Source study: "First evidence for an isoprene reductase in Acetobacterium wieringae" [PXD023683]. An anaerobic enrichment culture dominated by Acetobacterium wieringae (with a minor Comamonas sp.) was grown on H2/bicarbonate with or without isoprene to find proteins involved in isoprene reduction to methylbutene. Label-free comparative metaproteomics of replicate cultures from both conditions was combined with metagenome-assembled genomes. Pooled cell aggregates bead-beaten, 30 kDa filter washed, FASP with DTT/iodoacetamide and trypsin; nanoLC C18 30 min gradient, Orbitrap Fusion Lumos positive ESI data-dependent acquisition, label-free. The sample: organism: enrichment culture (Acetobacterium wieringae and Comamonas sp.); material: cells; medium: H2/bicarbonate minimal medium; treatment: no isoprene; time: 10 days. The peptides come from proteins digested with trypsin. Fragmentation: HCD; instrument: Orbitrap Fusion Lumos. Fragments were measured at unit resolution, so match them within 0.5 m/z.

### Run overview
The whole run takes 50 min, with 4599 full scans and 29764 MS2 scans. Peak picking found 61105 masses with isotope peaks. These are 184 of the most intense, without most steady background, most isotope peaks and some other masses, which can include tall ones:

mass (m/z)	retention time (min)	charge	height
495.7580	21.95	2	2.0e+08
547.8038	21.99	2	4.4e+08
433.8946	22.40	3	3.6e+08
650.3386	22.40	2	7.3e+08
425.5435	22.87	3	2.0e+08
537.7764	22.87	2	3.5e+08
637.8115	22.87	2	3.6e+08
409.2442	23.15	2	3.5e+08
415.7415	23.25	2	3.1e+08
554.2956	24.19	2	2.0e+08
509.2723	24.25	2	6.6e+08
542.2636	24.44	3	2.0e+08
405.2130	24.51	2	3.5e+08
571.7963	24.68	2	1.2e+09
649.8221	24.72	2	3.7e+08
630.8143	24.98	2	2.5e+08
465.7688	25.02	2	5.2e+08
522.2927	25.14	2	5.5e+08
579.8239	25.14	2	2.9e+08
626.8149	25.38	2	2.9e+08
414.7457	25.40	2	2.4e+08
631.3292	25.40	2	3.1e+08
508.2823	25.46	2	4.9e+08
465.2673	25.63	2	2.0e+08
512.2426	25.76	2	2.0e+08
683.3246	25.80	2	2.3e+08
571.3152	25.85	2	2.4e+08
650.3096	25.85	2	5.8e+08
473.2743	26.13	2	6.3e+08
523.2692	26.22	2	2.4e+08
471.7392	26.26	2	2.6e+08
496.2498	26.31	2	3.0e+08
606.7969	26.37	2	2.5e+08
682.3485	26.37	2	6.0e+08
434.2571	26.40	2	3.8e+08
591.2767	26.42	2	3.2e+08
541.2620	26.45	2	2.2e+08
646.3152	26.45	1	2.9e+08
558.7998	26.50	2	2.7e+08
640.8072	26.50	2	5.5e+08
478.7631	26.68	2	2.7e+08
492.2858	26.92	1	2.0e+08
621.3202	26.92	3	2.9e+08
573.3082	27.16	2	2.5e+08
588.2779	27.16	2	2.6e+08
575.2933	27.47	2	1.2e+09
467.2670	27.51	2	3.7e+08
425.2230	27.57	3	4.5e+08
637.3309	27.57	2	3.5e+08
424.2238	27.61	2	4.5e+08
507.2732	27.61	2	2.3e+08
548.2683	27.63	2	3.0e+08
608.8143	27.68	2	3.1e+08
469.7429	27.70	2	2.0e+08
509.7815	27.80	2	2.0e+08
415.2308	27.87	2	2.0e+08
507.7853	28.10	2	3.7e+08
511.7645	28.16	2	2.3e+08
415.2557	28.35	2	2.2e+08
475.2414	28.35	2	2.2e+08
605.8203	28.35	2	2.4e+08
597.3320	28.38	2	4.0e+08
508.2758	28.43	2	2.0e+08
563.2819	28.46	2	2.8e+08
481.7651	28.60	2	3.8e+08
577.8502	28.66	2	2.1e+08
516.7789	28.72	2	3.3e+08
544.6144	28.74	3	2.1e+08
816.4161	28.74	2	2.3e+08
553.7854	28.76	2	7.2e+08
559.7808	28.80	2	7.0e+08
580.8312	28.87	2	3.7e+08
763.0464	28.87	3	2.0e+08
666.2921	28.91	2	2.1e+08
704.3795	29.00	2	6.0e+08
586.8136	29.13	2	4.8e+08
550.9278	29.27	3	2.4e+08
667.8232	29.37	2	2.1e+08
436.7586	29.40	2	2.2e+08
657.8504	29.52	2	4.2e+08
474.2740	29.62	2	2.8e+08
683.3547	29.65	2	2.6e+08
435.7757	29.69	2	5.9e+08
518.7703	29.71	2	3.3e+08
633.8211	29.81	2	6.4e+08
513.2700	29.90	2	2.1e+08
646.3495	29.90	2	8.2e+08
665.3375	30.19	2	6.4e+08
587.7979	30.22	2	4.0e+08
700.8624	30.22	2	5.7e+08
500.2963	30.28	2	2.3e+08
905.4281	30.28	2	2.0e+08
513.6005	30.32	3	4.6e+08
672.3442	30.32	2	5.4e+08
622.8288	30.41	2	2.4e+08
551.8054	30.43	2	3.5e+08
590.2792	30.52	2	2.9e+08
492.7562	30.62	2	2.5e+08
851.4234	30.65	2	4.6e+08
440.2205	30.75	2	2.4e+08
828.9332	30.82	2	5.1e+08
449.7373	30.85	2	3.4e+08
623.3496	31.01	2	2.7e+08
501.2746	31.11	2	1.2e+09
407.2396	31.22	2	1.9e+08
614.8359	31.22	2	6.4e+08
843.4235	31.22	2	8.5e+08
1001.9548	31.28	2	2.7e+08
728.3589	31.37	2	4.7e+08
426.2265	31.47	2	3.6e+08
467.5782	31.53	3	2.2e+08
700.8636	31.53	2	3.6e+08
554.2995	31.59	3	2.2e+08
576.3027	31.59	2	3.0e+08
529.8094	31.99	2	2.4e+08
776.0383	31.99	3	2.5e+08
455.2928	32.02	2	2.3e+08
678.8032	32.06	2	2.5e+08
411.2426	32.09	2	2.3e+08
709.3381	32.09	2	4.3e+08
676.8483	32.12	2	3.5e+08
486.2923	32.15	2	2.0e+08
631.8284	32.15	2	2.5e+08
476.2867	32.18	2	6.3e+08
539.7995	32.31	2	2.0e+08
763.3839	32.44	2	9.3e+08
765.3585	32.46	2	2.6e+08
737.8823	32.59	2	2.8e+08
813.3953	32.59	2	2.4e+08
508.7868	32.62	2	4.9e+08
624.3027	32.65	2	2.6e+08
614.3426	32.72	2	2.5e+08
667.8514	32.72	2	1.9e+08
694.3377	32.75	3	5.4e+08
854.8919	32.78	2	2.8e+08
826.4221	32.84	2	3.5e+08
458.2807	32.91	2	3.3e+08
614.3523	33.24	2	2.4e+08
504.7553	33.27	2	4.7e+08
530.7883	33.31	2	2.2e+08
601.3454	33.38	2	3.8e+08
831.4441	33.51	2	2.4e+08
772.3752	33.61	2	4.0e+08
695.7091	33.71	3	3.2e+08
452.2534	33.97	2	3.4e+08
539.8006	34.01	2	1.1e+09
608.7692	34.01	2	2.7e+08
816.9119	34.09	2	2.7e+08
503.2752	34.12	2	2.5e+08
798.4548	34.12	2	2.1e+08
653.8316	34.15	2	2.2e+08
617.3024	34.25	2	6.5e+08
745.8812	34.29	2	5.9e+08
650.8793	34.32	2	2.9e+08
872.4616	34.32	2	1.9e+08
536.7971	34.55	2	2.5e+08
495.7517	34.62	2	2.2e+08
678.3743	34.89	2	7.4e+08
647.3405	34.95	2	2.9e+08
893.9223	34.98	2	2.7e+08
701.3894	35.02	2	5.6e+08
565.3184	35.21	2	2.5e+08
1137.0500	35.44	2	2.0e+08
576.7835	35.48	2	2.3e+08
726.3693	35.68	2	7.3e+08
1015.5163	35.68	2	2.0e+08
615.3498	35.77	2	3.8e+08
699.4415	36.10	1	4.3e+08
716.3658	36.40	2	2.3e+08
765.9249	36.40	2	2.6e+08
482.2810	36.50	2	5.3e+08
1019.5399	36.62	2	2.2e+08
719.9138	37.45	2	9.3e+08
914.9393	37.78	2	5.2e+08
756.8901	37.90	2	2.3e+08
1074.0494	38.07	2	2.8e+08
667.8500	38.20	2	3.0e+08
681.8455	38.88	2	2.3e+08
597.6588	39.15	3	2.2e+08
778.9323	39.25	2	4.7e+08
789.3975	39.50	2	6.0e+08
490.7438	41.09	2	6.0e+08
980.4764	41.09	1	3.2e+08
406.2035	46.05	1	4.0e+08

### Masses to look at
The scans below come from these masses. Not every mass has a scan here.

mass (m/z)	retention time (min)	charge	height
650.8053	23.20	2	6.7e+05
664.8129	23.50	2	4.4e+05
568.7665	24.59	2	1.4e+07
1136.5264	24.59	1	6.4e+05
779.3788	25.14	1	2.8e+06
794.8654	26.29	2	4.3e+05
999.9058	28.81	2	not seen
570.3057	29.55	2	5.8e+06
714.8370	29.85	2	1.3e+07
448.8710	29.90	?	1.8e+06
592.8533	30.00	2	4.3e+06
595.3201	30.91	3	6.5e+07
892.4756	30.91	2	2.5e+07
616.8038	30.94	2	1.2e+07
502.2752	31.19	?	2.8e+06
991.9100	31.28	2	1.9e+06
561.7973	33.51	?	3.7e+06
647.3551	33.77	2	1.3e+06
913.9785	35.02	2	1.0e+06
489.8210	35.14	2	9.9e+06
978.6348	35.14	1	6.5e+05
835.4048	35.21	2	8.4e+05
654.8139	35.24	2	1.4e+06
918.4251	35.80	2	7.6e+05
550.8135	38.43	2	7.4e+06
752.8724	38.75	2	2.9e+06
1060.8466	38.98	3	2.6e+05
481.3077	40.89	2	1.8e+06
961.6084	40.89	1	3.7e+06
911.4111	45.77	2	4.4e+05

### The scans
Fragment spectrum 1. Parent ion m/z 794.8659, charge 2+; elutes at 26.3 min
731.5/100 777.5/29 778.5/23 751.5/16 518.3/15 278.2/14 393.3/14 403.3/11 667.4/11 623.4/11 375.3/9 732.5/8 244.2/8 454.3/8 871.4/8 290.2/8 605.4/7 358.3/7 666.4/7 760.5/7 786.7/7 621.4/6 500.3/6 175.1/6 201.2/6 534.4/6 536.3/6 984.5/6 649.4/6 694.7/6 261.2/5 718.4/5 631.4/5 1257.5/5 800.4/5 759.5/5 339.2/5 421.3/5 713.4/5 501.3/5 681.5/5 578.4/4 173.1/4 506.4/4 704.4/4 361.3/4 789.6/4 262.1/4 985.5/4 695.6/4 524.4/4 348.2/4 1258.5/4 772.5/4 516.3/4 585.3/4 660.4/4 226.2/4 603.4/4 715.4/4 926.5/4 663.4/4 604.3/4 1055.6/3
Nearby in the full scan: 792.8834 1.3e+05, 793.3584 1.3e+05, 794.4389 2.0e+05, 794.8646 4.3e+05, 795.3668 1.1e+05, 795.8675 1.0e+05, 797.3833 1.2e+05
Peak assignments: y2 = 261.2, y5 = 534.4, y6 = 605.4, y7 = 718.4, y8 = 789.6, y9 = 926.5, y12^2 = 621.4, y14^2 = 759.5, b2 = 201.2, b3 = 348.2, b6 = 663.4, b7 = 800.4, b8 = 871.4, b9 = 984.5, b10 = 1055.6, b12 = 1257.5, y2-NH3 = 244.2, y5-H2O = 516.3, a2 = 173.1, b9 M+1 = 985.5, b12 M+1 = 1258.5
Hits:
* AEFEADHAIASDANK: 0.99

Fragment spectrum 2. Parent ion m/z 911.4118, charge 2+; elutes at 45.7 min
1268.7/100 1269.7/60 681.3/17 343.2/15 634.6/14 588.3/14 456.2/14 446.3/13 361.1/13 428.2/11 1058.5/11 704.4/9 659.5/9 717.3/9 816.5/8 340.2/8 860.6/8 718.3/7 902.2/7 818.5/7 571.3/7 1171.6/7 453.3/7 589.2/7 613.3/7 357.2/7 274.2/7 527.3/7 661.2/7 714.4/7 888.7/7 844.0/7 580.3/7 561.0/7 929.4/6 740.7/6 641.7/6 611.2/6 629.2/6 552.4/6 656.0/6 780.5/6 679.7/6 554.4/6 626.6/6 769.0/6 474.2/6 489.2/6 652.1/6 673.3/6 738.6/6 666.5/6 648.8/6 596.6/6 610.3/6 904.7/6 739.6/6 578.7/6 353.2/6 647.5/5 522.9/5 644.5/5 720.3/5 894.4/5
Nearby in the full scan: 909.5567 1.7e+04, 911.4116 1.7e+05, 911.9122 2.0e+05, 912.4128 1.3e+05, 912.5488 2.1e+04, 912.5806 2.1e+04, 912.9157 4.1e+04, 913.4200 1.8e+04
Peak assignments: no assignments
Hits: unassigned

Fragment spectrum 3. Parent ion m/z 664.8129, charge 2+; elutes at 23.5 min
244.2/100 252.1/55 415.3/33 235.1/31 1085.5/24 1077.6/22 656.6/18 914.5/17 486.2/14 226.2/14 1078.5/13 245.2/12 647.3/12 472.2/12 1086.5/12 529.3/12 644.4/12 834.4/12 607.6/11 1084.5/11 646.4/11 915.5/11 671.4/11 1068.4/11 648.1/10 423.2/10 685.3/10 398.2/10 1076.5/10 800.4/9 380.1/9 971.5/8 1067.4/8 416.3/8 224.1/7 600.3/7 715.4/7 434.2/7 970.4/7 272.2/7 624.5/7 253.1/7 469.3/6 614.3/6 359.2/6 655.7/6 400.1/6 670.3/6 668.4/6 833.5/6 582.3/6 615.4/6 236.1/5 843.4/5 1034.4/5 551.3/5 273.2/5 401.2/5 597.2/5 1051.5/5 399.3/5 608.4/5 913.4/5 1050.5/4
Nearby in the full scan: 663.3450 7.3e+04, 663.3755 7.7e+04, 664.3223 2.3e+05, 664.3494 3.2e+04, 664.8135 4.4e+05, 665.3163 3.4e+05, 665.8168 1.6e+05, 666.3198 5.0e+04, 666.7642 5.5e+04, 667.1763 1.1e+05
Peak assignments: y2 = 244.2, y3 = 359.2, y4 = 472.2, y5 = 529.3, y6 = 644.4, y7 = 715.4, y8 = 843.4, y9 = 914.5, y10 = 1077.6, b2 = 252.1, b3 = 415.3, b4 = 486.2, b5 = 614.3, b6 = 685.3, b7 = 800.4, b9 = 970.4, b10 = 1085.5, y2-H2O = 226.2, b2-NH3 = 235.1, b3-NH3 = 398.2, b4-NH3 = 469.3, b5-NH3 = 597.2, b6-NH3 = 668.4, b10-H2O = 1067.4, b10-NH3 = 1068.4, a2 = 224.1, b3 M+1 = 416.3, y9 M+1 = 915.5, y10 M+1 = 1078.5, b10 M+1 = 1086.5
Hits:
* NHYAQAN(+0.98)GIDPK: 0.99

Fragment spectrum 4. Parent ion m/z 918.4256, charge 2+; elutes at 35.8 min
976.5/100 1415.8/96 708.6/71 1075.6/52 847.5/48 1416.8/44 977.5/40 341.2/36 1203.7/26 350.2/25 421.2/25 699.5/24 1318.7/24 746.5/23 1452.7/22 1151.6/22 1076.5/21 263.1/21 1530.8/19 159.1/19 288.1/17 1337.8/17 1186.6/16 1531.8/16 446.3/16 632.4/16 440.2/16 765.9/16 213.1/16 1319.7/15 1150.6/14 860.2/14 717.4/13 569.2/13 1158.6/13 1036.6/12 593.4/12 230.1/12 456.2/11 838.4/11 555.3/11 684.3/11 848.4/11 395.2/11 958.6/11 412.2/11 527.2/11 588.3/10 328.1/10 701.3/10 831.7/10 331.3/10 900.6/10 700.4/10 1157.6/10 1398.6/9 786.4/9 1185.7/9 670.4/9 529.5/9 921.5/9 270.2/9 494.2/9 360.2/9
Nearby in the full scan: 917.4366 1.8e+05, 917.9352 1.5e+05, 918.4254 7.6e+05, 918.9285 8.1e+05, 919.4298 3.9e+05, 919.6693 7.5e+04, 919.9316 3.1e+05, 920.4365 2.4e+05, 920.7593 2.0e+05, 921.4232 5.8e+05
Peak assignments: y3 = 331.3, y4 = 446.3, y5 = 632.4, y6 = 746.5, y7 = 847.5, y8 = 976.5, y9 = 1075.6, y10 = 1203.7, y11 = 1318.7, y12 = 1415.8, y12^2 = 708.6, y13 = 1530.8, y13^2 = 765.9, b4 = 421.2, b3-H2O = 288.1, y10-NH3 or b11-H2O = 1186.6, y7 M+1 = 848.4, y8 M+1 = 977.5, y9 M+1 = 1076.5, y11 M+1 = 1319.7, y12 M+1 = 1416.8, y13 M+1 = 1531.8
Hits:
* ASFDPDQVETNWDAIK: 0.99

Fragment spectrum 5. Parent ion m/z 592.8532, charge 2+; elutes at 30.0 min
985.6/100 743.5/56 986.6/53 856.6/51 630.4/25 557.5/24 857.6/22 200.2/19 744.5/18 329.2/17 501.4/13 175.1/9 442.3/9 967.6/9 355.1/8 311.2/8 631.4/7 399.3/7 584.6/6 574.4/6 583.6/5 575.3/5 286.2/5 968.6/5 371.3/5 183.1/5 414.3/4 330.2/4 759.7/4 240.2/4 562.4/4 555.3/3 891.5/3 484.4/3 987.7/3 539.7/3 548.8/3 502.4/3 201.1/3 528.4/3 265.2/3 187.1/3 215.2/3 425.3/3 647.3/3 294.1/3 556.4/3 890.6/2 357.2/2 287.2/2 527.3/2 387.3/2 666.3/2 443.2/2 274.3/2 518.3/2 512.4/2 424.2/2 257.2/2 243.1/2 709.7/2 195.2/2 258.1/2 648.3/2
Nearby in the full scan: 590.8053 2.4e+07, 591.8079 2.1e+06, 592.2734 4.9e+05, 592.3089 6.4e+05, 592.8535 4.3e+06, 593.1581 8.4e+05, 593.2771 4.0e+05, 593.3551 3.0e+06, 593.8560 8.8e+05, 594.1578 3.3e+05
Peak assignments: y1 = 175.1, y2 = 274.3, y3 = 387.3, y4 = 501.4, y5 = 630.4, y6 = 743.5, y7 = 856.6, y8 = 985.6, y9^2 = 557.5, b2 = 200.2, b3 = 329.2, b4 = 442.3, b5 = 555.3, y2-NH3 = 257.2, y8-H2O = 967.6, b2-NH3 = 183.1, b3-H2O = 311.2, b4-H2O = 424.2, b4-NH3 = 425.3, a4 = 414.3, b4 M+1 = 443.2, y4 M+1 = 502.4, y5 M+1 = 631.4, y6 M+1 = 744.5, y7 M+1 = 857.6, y8 M+1 = 986.6
Hits:
* AKEIIENIVR: 0.99

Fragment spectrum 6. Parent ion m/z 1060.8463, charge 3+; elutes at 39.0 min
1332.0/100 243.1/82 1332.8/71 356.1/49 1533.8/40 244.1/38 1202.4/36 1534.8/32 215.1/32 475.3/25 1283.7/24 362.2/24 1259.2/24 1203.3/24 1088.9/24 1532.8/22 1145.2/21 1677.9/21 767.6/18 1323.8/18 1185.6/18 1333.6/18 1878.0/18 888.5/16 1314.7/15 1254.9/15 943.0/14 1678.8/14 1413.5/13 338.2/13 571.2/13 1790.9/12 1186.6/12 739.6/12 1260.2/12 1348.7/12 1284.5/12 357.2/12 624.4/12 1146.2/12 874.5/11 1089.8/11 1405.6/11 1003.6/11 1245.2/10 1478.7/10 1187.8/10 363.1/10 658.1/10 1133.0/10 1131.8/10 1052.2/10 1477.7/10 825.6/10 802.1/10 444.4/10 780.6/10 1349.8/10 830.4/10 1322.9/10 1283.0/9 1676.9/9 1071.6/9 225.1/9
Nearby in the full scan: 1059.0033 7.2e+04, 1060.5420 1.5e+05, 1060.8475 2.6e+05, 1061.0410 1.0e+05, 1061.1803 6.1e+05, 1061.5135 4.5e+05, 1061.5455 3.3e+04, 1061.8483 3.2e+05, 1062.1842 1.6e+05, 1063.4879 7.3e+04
Peak assignments: y5 = 624.4, y7 = 874.5, y10 = 1185.6, y11 = 1348.7, y23^2 = 1254.9, y24^2 = 1283.0, y25^2 = 1332.0, y25^3 = 888.5, y26^2 = 1413.5, b2 = 243.1, b2-H2O = 225.1, b3-H2O = 338.2, b22-H2O^2 = 1145.2, a2 = 215.1, b3 or y3-H2O = 356.1, b10-H2O or y9-NH3 = 1071.6, y10 M+1 = 1186.6, y11 M+1 = 1349.8
Hits:
* ELIYPGPFGDVTAGGDKDYPVDYSHLNIQ: 0.90

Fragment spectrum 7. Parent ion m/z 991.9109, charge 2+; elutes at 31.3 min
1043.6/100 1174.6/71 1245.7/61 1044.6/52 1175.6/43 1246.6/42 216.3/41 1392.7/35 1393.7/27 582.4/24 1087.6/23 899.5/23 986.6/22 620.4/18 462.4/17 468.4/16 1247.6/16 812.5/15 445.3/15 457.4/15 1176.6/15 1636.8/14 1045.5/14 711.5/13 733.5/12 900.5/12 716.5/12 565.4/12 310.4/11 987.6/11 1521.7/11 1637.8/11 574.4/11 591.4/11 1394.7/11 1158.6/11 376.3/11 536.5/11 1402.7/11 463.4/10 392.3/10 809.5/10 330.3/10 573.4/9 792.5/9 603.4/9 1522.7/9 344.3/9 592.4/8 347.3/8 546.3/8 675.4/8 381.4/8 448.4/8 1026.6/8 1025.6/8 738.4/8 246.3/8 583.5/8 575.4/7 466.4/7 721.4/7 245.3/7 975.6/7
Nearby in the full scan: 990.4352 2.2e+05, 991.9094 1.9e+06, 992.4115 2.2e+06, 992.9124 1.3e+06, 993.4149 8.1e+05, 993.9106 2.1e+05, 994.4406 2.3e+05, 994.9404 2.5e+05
Peak assignments: y2 = 310.4, y3 = 381.4, y4 = 468.4, y5 = 582.4, y6 = 711.5, y7 = 812.5, y8 = 899.5, y9 = 986.6, y10 = 1043.6, y11 = 1174.6, y12 = 1245.7, y13 = 1392.7, y14 = 1521.7, y15 = 1636.8, b2 = 216.3, b3 = 347.3, b4 = 462.4, b5 = 591.4, b6 = 738.4, b7 = 809.5, y5-NH3 = 565.4, y10-H2O = 1025.6, y10-NH3 = 1026.6, b3-NH3 = 330.3, b4-NH3 = 445.3, b5-H2O = 573.4, b5-NH3 = 574.4, b6-NH3 = 721.4, b7-NH3 = 792.5, y5 M+1 = 583.5, y8 M+1 = 900.5, y9 M+1 = 987.6, y10 M+1 = 1044.6, y11 M+1 = 1175.6, y12 M+1 = 1246.6, y13 M+1 = 1393.7, y14 M+1 = 1522.7, y15 M+1 = 1637.8
Hits:
* TNMDEFAMGSSTENSAYK: 0.99

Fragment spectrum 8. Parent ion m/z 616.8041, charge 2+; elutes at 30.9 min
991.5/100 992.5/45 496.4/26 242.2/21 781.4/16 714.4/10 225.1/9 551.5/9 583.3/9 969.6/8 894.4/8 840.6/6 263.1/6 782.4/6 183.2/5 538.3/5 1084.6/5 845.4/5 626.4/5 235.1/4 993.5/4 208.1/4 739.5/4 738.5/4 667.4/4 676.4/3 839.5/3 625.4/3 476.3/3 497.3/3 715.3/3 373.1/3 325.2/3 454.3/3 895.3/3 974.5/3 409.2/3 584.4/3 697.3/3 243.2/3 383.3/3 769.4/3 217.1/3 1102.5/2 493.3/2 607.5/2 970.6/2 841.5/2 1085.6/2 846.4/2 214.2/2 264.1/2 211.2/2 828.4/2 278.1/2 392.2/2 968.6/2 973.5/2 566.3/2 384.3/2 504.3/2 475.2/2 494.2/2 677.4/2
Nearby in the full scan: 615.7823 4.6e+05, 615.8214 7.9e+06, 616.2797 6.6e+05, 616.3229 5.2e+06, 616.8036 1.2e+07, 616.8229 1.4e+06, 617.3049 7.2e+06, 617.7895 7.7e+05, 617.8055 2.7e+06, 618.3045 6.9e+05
Peak assignments: y2 = 278.1, y3 = 409.2, y5 = 667.4, y6 = 781.4, y7 = 894.4, y8 = 991.5, y8^2 = 496.4, b2 = 242.2, b5 = 566.3, y3-NH3 = 392.2, y8-H2O = 973.5, y8-NH3 = 974.5, y9-NH3 = 1102.5, y9-H2O^2 = 551.5, b2-NH3 = 225.1, a2 = 214.2, y6 M+1 = 782.4, y7 M+1 = 895.3, y8 M+1 = 992.5
Hits:
* IQPLNEEMMK: 0.99

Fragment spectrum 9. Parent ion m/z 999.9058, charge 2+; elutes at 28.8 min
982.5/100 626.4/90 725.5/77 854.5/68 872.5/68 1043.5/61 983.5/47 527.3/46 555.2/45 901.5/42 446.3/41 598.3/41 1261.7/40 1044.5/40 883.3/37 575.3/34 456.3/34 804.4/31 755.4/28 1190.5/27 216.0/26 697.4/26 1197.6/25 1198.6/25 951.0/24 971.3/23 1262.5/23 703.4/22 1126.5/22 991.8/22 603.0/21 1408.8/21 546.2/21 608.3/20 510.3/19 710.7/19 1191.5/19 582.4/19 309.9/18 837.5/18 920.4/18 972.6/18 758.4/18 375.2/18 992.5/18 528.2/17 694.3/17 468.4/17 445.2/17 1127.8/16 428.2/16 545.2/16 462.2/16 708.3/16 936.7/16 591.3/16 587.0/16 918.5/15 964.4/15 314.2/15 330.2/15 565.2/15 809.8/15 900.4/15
Relative to scan 7, the neutral mass is about 15.99 Da heavier. Recurring here: that scan's b2, b4, b5, y2, y4, y5 and y10. Shifted by that mass: that scan's y11 to 1190.5, y12 to 1261.7, y13 to 1408.8.
Peak assignments: y2 = 309.9, y4 = 468.4, y5 = 582.4, y10 = 1043.5, y11 = 1190.5, y12 = 1261.7, y13 = 1408.8, b2 = 216.0, b4 = 462.2, b5 = 591.3, y6-NH3 = 694.3, b3-NH3 = 330.2, b4-NH3 = 445.2, y10 M+1 = 1044.5, y11 M+1 = 1191.5, y12 M+1 = 1262.5
Hits:
* TNMDEFAM(+15.99)GSSTENSAYK: 0.99

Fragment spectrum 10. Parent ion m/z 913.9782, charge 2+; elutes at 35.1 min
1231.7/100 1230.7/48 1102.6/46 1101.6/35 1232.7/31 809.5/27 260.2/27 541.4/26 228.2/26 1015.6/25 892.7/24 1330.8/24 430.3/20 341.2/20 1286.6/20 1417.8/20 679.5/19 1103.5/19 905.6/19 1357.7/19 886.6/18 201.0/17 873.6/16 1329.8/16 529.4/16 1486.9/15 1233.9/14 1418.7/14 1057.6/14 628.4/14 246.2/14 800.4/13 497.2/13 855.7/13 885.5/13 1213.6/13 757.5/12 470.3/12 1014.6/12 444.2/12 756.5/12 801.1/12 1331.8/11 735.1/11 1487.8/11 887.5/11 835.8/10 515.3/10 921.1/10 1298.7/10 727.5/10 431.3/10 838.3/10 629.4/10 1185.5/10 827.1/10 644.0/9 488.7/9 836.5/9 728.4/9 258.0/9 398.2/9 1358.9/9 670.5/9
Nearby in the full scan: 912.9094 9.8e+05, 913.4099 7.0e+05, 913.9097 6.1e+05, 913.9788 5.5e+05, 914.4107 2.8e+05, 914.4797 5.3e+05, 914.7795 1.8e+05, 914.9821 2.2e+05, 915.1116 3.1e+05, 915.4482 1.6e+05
Peak assignments: y2 = 260.2, y4 = 444.2, y5 = 541.4, y6 = 670.5, y7 = 727.5, y8 = 855.7, y10 = 1057.6, y10^2 = 529.4, y11 = 1185.5, y13 = 1357.7, y13^2 = 679.5, y14 = 1486.9, y15^2 = 800.4, b2 = 228.2, b3 = 341.2, b4 = 470.3, b12 = 1286.6, y14 M+1 = 1487.8
Hits:
* (+43.01)-LALEGDQSDKGEPAILK: 0.85

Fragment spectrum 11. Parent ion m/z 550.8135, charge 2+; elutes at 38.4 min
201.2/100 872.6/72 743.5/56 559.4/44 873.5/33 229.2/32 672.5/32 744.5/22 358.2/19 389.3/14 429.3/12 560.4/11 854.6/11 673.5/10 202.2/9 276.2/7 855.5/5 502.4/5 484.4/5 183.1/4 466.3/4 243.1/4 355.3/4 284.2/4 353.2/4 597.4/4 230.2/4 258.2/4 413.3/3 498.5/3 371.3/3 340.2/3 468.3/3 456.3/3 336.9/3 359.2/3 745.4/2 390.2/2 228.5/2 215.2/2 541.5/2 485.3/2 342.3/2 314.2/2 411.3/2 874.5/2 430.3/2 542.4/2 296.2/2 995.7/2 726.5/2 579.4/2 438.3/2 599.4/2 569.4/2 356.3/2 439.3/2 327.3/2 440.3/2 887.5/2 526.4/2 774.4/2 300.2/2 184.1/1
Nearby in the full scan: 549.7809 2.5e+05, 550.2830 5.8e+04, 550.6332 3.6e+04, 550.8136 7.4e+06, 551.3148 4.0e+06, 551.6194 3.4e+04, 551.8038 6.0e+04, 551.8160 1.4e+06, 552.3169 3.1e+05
Peak assignments: y2 = 276.2, y3 = 389.3, y4 = 502.4, y5 = 559.4, y6 = 672.5, y6^2 = 336.9, y7 = 743.5, y8 = 872.6, b2 = 229.2, b3 = 358.2, b4 = 429.3, b6 = 599.4, y2-H2O = 258.2, y3-H2O = 371.3, y8-H2O = 854.6, b3-H2O = 340.2, b4-H2O = 411.3, a2 = 201.2, b3 M+1 = 359.2, y3 M+1 = 390.2, b4 M+1 = 430.3, y5 M+1 = 560.4, y6 M+1 = 673.5, y7 M+1 = 744.5, y8 M+1 = 873.5
Hits:
* DLEALGLLEK: 0.99

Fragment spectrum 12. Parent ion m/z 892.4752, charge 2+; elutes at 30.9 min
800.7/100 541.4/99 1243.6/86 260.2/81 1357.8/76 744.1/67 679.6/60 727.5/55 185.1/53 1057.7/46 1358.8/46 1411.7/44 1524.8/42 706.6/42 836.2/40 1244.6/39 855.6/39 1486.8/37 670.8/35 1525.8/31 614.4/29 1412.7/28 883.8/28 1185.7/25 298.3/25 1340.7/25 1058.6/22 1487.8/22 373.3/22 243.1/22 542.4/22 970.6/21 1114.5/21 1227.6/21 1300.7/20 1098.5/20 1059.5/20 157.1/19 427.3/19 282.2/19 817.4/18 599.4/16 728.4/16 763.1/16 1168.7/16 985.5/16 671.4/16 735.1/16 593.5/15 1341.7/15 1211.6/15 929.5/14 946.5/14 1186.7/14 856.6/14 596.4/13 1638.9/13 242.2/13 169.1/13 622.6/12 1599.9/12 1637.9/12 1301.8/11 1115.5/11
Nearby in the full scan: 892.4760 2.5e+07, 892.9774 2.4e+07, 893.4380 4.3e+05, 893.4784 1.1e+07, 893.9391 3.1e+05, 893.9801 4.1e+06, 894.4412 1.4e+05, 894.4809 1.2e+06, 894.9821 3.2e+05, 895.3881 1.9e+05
Relative to scan 10, the neutral mass is about 43.01 Da lighter. The peaks in common include that scan's y7, y8, y10, y11, y13, y13^2, y14 and y15^2. Shifted by that mass: that scan's b2 to 185.1, b3 to 298.3, b4 to 427.3, b12 to 1243.6.
Peak assignments: y2 = 260.2, y3 = 373.3, y5 = 541.4, y7 = 727.5, y8 = 855.6, y9 = 970.6, y10 = 1057.7, y11 = 1185.7, y11^2 = 593.5, y12 = 1300.7, y13 = 1357.8, y13^2 = 679.6, y14 = 1486.8, y14^2 = 744.1, y15 = 1599.9, y15^2 = 800.7, y16^2 = 836.2, b2 = 185.1, b3 = 298.3, b4 = 427.3, b6 = 599.4, b9 = 929.5, b11 = 1114.5, b12 = 1243.6, b12^2 = 622.6, b13 = 1340.7, b14 = 1411.7, b14^2 = 706.6, b15 = 1524.8, b15^2 = 763.1, b16 = 1637.9, y2-H2O = 242.2, y2-NH3 = 243.1, y11-NH3 = 1168.7, y14-H2O^2 = 735.1, a2 = 157.1, precursor-H2O^2 = 883.8, y5 M+1 = 542.4, y7 M+1 = 728.4, y8 M+1 = 856.6, y10 M+1 = 1058.6, b11 M+1 = 1115.5, y11 M+1 = 1186.7, b12 M+1 = 1244.6, y12 M+1 = 1301.8, b13 M+1 = 1341.7, y13 M+1 = 1358.8, b14 M+1 = 1412.7, y14 M+1 = 1487.8, b15 M+1 = 1525.8, b16 M+1 = 1638.9
Hits:
* LALEGDQSDKGEPAILK: 0.99

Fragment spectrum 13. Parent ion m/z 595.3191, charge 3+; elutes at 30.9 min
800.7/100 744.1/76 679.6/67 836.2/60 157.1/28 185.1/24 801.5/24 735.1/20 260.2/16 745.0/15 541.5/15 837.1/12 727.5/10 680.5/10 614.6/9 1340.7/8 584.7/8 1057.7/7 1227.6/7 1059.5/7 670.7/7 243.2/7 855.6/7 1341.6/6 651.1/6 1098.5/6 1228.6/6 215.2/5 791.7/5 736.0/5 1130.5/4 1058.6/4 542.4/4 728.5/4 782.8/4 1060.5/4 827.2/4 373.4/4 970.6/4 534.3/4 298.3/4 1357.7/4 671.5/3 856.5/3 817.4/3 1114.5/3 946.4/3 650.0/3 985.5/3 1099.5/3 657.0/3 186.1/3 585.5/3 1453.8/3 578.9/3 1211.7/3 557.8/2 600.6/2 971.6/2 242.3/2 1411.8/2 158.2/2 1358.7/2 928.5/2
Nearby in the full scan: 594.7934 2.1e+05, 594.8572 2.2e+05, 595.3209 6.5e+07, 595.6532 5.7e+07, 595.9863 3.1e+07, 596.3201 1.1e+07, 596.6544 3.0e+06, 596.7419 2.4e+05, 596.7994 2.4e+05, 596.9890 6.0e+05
The same neutral mass as scan 12, in a different charge state and at about the same time. Recurring here: that scan's y7, y8, y9, y13, y13^2, y14^2, y15^2 and y16^2.
Peak assignments: y2 = 260.2, y3 = 373.4, y5 = 541.5, y7 = 727.5, y8 = 855.6, y9 = 970.6, y12^2 = 651.1, y13 = 1357.7, y13^2 = 679.6, y14^2 = 744.1, y15^2 = 800.7, y16^2 = 836.2, b2 = 185.1, b3 = 298.3, b11 = 1114.5, b13 = 1340.7, b14 = 1411.8, y2-H2O = 242.3, y14-H2O^2 = 735.1, a2 = 157.1, y11-H2O^2 or y11-NH3^2 = 584.7, y5 M+1 = 542.4, y7 M+1 = 728.5, y8 M+1 = 856.5, y9 M+1 = 971.6, b13 M+1 = 1341.6, y13 M+1 = 1358.7
Hits:
* LALEGDQSDKGEPAILK: 0.99

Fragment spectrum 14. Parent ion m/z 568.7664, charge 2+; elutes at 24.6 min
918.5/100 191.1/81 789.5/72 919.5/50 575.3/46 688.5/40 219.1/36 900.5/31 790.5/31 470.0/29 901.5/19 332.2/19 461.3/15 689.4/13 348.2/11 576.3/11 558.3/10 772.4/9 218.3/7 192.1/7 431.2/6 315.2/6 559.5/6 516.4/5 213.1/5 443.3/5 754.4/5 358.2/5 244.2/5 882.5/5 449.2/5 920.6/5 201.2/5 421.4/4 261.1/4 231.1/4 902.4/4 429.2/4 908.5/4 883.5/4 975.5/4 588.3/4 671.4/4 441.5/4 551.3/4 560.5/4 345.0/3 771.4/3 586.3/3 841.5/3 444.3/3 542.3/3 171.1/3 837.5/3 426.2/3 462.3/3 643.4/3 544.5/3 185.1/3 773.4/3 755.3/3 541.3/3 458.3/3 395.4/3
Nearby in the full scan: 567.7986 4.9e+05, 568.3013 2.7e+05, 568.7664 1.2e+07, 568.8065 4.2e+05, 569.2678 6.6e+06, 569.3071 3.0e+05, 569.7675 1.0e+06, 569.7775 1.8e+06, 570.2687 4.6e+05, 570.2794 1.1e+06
Peak assignments: y2 = 218.3, y3 = 332.2, y4 = 461.3, y5 = 575.3, y6 = 688.5, y7 = 789.5, y8 = 918.5, b2 = 219.1, b3 = 348.2, b4 = 449.2, y3-NH3 = 315.2, y4-H2O = 443.3, y5-NH3 = 558.3, y6-NH3 = 671.4, y7-H2O = 771.4, y7-NH3 = 772.4, b4-H2O = 431.2, a2 = 191.1, y4 M+1 = 462.3, y5 M+1 = 576.3, y6 M+1 = 689.4, y7-NH3 M+1 = 773.4, y7 M+1 = 790.5
Hits:
* SMETLNENAK: 0.99

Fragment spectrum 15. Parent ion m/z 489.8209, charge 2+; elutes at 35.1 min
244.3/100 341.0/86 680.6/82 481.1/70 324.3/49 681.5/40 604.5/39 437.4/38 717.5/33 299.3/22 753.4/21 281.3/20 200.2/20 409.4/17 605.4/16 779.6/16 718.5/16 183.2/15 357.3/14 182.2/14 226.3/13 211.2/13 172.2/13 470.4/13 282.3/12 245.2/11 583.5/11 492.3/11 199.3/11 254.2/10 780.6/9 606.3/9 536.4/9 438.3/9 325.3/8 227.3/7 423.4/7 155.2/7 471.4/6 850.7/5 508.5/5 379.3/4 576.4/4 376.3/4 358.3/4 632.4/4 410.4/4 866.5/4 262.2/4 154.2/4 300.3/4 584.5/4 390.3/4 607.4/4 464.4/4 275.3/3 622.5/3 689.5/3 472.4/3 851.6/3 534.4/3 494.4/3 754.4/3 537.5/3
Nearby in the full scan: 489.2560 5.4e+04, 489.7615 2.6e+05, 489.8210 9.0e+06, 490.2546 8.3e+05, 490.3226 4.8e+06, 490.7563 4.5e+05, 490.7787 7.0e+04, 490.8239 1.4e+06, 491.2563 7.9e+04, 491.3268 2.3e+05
Peak assignments: y2 = 244.3, y3 = 357.3, y4 = 470.4, y5 = 583.5, y6 = 680.6, y6^2 = 341.0, y7 = 779.6, y7^2 = 390.3, y8 = 850.7, b2 = 200.2, b3 = 299.3, b6 = 622.5, y2-H2O = 226.3, b2-H2O = 182.2, b2-NH3 = 183.2, b3-H2O = 281.3, b4-NH3 = 379.3, b5-NH3 = 492.3, b6-H2O = 604.5, b7-H2O = 717.5, a2 = 172.2, precursor-H2O^2 = 481.1, y3 M+1 = 358.3, y5 M+1 = 584.5, y6 M+1 = 681.5, y7 M+1 = 780.6, y8 M+1 = 851.6
Hits:
* QAVPLLIPK: 0.99

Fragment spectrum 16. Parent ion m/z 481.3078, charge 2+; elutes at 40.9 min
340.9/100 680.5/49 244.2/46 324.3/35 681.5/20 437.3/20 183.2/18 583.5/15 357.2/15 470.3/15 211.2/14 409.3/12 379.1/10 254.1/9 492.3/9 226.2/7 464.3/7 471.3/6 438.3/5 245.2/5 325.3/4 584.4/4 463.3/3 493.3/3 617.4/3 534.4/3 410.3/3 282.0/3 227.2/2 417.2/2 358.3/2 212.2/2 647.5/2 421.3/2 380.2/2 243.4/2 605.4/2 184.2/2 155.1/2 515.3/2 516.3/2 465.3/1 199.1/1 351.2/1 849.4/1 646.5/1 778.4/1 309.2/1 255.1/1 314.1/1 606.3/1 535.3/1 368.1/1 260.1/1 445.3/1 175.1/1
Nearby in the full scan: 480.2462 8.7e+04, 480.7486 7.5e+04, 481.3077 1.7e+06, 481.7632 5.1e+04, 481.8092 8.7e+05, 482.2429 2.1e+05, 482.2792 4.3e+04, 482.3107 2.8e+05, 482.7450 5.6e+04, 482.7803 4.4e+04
Compared with scan 15, the neutral mass is about 17.03 Da lighter. The peaks in common include that scan's y2, y3, y4, y5, y6 and y6^2. Moved by the same mass: that scan's b2 to 183.2, b3 to 282.0.
Peak assignments: y2 = 244.2, y3 = 357.2, y4 = 470.3, y5 = 583.5, y6 = 680.5, y6^2 = 340.9, b2 = 183.2, b3 = 282.0, b4 = 379.1, b5 = 492.3, y2-H2O = 226.2, a3 = 254.1, a5 = 464.3, y3 M+1 = 358.3, b4 M+1 = 380.2, y4 M+1 = 471.3, b5 M+1 = 493.3, y5 M+1 = 584.4, y6 M+1 = 681.5
Hits:
* (-17.03)-QAVPLLIPK: 0.99

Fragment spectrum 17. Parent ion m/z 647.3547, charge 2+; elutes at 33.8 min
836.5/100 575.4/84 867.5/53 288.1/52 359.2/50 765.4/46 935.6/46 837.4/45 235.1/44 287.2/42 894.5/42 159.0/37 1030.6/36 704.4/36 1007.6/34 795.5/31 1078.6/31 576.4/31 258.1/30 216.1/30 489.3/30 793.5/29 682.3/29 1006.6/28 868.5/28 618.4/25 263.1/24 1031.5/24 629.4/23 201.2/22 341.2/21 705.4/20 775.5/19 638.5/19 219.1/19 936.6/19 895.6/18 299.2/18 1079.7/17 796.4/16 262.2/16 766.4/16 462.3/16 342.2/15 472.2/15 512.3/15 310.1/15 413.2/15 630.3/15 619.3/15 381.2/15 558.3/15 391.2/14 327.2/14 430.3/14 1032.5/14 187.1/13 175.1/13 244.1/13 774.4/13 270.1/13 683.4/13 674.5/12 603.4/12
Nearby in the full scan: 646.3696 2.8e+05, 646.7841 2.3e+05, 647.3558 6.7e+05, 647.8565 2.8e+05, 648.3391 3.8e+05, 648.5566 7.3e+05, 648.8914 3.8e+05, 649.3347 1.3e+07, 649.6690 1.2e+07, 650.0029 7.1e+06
Peak assignments: y2 = 310.1, y4 = 512.3, y6 = 682.3, y7 = 795.5, y8 = 894.5, y9 = 1007.6, y10 = 1078.6, b2 = 216.1, b3 = 287.2, b3-NH3 = 270.1, precursor-H2O^2 = 638.5, y6 M+1 = 683.4, y7 M+1 = 796.4, y8 M+1 = 895.6, y10 M+1 = 1079.7
Hits:
* SQAIVIGISDYK: 0.85

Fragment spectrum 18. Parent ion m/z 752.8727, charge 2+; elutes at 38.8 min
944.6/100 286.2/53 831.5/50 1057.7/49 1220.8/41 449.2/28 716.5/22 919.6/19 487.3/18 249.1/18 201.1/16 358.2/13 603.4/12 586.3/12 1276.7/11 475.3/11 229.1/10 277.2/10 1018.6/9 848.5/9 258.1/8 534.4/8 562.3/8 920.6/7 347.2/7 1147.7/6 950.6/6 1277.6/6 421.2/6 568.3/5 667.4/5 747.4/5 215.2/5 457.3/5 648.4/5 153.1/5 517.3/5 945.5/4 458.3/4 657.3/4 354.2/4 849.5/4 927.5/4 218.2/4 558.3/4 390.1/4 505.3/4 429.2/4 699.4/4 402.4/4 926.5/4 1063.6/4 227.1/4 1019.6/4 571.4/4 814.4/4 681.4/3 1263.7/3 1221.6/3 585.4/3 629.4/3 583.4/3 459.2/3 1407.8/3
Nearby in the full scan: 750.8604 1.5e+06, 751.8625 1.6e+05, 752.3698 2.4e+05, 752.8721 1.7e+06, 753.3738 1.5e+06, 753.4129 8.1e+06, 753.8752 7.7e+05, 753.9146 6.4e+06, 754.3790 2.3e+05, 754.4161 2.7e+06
Peak assignments: y2 = 218.2, y4 = 402.4, y5 = 517.3, y6 = 648.4, y7 = 747.4, y8 = 848.5, y9 = 919.6, y10 = 1018.6, y11 = 1147.7, y12 = 1276.7, y13 = 1407.8, b2 = 229.1, b3 = 358.2, b4 = 487.3, b5 = 586.3, b6 = 657.3, y8-NH3 = 831.5, b5-H2O = 568.3, a5 = 558.3, a6 = 629.4, a2 or y2-NH3 = 201.1, y8 M+1 = 849.5, y9 M+1 = 920.6, y10 M+1 = 1019.6, y12 M+1 = 1277.6
Hits:
* PMEEVATVMDAIAK: 0.99

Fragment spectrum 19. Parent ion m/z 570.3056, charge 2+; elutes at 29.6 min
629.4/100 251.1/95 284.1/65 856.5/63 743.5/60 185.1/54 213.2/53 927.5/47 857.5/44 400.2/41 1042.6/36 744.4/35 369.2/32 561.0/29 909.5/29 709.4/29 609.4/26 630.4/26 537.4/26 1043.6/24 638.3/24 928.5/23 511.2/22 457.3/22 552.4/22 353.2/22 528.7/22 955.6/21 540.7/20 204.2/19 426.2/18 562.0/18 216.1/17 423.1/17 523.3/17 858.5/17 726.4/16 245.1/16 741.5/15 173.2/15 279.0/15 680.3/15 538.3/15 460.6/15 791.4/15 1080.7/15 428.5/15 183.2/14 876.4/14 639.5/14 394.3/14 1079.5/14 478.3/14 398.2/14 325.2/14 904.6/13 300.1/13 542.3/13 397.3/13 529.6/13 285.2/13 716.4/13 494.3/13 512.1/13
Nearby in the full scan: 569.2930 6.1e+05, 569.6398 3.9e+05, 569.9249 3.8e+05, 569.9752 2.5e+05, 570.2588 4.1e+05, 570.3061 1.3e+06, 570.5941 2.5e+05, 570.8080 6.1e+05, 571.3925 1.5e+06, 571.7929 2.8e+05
Peak assignments: y2 = 204.2, y6 = 629.4, y7 = 743.5, y8 = 856.5, y9 = 927.5, y10 = 1042.6, b2 = 213.2, b3 = 284.1, b4 = 397.3, b5 = 511.2, b7 = 709.4, y7-NH3 = 726.4, y9-H2O = 909.5, b5-NH3 = 494.3, a2 = 185.1, a4 = 369.2, y6 M+1 = 630.4, y7 M+1 = 744.4, y8 M+1 = 857.5, y9 M+1 = 928.5, y10 M+1 = 1043.6
Hits:
* PDALNPTNLGK: 0.99

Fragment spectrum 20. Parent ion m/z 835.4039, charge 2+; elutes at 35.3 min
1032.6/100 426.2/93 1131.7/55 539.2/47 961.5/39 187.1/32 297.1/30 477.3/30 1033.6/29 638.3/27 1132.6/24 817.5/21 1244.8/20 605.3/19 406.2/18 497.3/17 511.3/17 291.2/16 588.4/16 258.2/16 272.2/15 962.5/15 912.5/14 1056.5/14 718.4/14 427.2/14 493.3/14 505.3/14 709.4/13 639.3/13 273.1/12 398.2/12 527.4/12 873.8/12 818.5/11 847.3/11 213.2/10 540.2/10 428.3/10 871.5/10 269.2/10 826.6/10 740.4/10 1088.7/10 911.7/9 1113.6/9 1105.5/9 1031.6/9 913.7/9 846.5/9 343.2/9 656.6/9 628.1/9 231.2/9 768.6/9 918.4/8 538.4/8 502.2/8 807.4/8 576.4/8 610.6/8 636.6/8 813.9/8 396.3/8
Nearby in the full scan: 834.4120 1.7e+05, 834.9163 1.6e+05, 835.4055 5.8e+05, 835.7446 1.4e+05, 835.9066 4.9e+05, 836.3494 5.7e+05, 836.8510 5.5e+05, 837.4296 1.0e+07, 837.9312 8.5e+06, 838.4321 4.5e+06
Peak assignments: y3 = 291.2, y4 = 406.2, y5 = 477.3, y6 = 605.3, y7 = 718.4, y8 = 846.5, y9 = 961.5, y10 = 1032.6, y11 = 1131.7, y12 = 1244.8, b4 = 297.1, b5 = 426.2, b6 = 539.2, b7 = 638.3, b8 = 709.4, y11-H2O = 1113.6, b9-NH3 = 807.4, a4 = 269.2, a5 = 398.2, a6 = 511.3, precursor-H2O^2 = 826.6, b5 M+1 = 427.2, b6 M+1 = 540.2, b7 M+1 = 639.3, y9 M+1 = 962.5, y10 M+1 = 1033.6, y11 M+1 = 1132.6
Hits:
* (-17.03)-QGAGEIVADQLQADSGK: 0.99

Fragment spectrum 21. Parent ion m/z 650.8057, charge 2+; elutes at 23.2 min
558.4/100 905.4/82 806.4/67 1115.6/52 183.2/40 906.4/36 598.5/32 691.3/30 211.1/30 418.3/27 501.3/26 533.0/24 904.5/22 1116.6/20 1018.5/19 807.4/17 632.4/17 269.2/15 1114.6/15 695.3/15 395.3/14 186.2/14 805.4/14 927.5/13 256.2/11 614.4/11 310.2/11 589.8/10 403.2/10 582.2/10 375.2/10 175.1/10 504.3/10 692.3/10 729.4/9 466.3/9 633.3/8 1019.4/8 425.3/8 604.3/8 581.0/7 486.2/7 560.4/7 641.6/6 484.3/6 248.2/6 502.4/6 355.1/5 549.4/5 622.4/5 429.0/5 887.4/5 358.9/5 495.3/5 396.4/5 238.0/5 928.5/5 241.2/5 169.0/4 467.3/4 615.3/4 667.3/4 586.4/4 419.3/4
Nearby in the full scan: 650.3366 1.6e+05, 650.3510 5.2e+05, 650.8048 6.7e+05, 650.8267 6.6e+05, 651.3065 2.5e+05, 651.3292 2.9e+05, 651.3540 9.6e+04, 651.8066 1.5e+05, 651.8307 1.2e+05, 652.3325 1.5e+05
Peak assignments: no assignments
Hits: no peptide assigned

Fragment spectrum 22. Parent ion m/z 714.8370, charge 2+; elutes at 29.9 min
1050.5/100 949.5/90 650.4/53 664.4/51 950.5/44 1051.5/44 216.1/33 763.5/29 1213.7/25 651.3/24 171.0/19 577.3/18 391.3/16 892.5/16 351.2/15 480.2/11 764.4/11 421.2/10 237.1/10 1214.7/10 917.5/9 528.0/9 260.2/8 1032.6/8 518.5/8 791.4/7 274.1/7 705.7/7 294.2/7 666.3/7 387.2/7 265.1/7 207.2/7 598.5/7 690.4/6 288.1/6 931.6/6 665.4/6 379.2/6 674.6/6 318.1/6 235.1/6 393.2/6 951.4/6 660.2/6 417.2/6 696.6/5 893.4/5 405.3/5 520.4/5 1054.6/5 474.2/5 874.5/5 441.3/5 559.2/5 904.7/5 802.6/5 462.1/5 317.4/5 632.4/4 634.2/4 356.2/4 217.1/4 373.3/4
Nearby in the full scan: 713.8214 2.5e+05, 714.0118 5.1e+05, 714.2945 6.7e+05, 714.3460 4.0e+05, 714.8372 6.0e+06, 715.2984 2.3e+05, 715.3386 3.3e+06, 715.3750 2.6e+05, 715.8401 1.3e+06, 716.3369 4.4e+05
Peak assignments: y2 = 260.2, y3 = 391.3, y4 = 520.4, y5 = 577.3, y6 = 664.4, y7 = 763.5, y8 = 892.5, y9 = 949.5, y10 = 1050.5, y11 = 1213.7, b3 = 216.1, b4 = 379.2, b5 = 480.2, b7 = 666.3, y8-H2O = 874.5, y9-H2O = 931.6, y10-H2O = 1032.6, b5-H2O = 462.1, a4 = 351.2, y6 M+1 = 665.4, y7 M+1 = 764.4, y8 M+1 = 893.4, y9 M+1 = 950.5, y10 M+1 = 1051.5, y11 M+1 = 1214.7
Hits:
* SGAYTGEVSGEMLK: 0.99

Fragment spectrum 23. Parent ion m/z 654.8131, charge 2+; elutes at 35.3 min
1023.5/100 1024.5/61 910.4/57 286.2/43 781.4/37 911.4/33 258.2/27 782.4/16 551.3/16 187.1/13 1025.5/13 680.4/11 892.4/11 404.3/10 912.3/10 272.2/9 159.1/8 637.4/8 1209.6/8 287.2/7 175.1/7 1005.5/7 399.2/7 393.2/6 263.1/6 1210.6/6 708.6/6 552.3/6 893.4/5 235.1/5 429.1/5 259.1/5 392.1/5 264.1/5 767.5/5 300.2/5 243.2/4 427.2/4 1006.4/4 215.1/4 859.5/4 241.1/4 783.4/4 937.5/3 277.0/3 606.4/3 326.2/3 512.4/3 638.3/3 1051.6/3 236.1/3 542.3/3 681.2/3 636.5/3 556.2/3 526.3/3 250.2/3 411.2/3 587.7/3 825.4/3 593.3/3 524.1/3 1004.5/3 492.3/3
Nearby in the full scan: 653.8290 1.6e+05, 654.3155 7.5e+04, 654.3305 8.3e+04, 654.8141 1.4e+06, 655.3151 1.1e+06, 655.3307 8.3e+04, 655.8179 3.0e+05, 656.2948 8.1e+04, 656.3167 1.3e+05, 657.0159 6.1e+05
Peak assignments: y1 = 175.1, y4 = 404.3, y5 = 551.3, y6 = 680.4, y7 = 781.4, y8 = 910.4, y9 = 1023.5, y9^2 = 512.4, y10 = 1209.6, b2 = 286.2, b3 = 399.2, y2-H2O = 272.2, y8-H2O = 892.4, y9-H2O = 1005.5, a2 = 258.2, imm(W) = 159.1, y5 M+1 = 552.3, y6 M+1 = 681.2, y7 M+1 = 782.4, y8 M+1 = 911.4, y9 M+1 = 1024.5, y10 M+1 = 1210.6
Hits:
* VWLETEFGGDR: 0.99

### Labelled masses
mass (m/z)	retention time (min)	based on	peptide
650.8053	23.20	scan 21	unassigned
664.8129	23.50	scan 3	NHYAQAN(+0.98)GIDPK
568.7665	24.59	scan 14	SMETLNENAK
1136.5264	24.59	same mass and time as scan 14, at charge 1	SMETLNENAK
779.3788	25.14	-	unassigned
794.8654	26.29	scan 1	AEFEADHAIASDANK
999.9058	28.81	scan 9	TNMDEFAM(+15.99)GSSTENSAYK
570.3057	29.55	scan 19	PDALNPTNLGK
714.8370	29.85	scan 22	SGAYTGEVSGEMLK
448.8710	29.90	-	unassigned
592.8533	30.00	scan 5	AKEIIENIVR
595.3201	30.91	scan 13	LALEGDQSDKGEPAILK
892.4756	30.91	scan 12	LALEGDQSDKGEPAILK
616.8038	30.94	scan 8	IQPLNEEMMK
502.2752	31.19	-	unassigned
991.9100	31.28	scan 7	TNMDEFAMGSSTENSAYK
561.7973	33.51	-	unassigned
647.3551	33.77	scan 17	SQAIVIGISDYK
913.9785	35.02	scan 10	(+43.01)-LALEGDQSDKGEPAILK
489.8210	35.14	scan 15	QAVPLLIPK
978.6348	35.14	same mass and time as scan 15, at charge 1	QAVPLLIPK
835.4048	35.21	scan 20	(-17.03)-QGAGEIVADQLQADSGK
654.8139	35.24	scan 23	VWLETEFGGDR
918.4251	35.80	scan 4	ASFDPDQVETNWDAIK
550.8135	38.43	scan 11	DLEALGLLEK
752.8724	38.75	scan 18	PMEEVATVMDAIAK
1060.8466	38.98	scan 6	ELIYPGPFGDVTAGGDKDYPVDYSHLNIQ
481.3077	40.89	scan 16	(-17.03)-QAVPLLIPK
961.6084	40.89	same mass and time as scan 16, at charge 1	(-17.03)-QAVPLLIPK
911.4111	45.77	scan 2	unassigned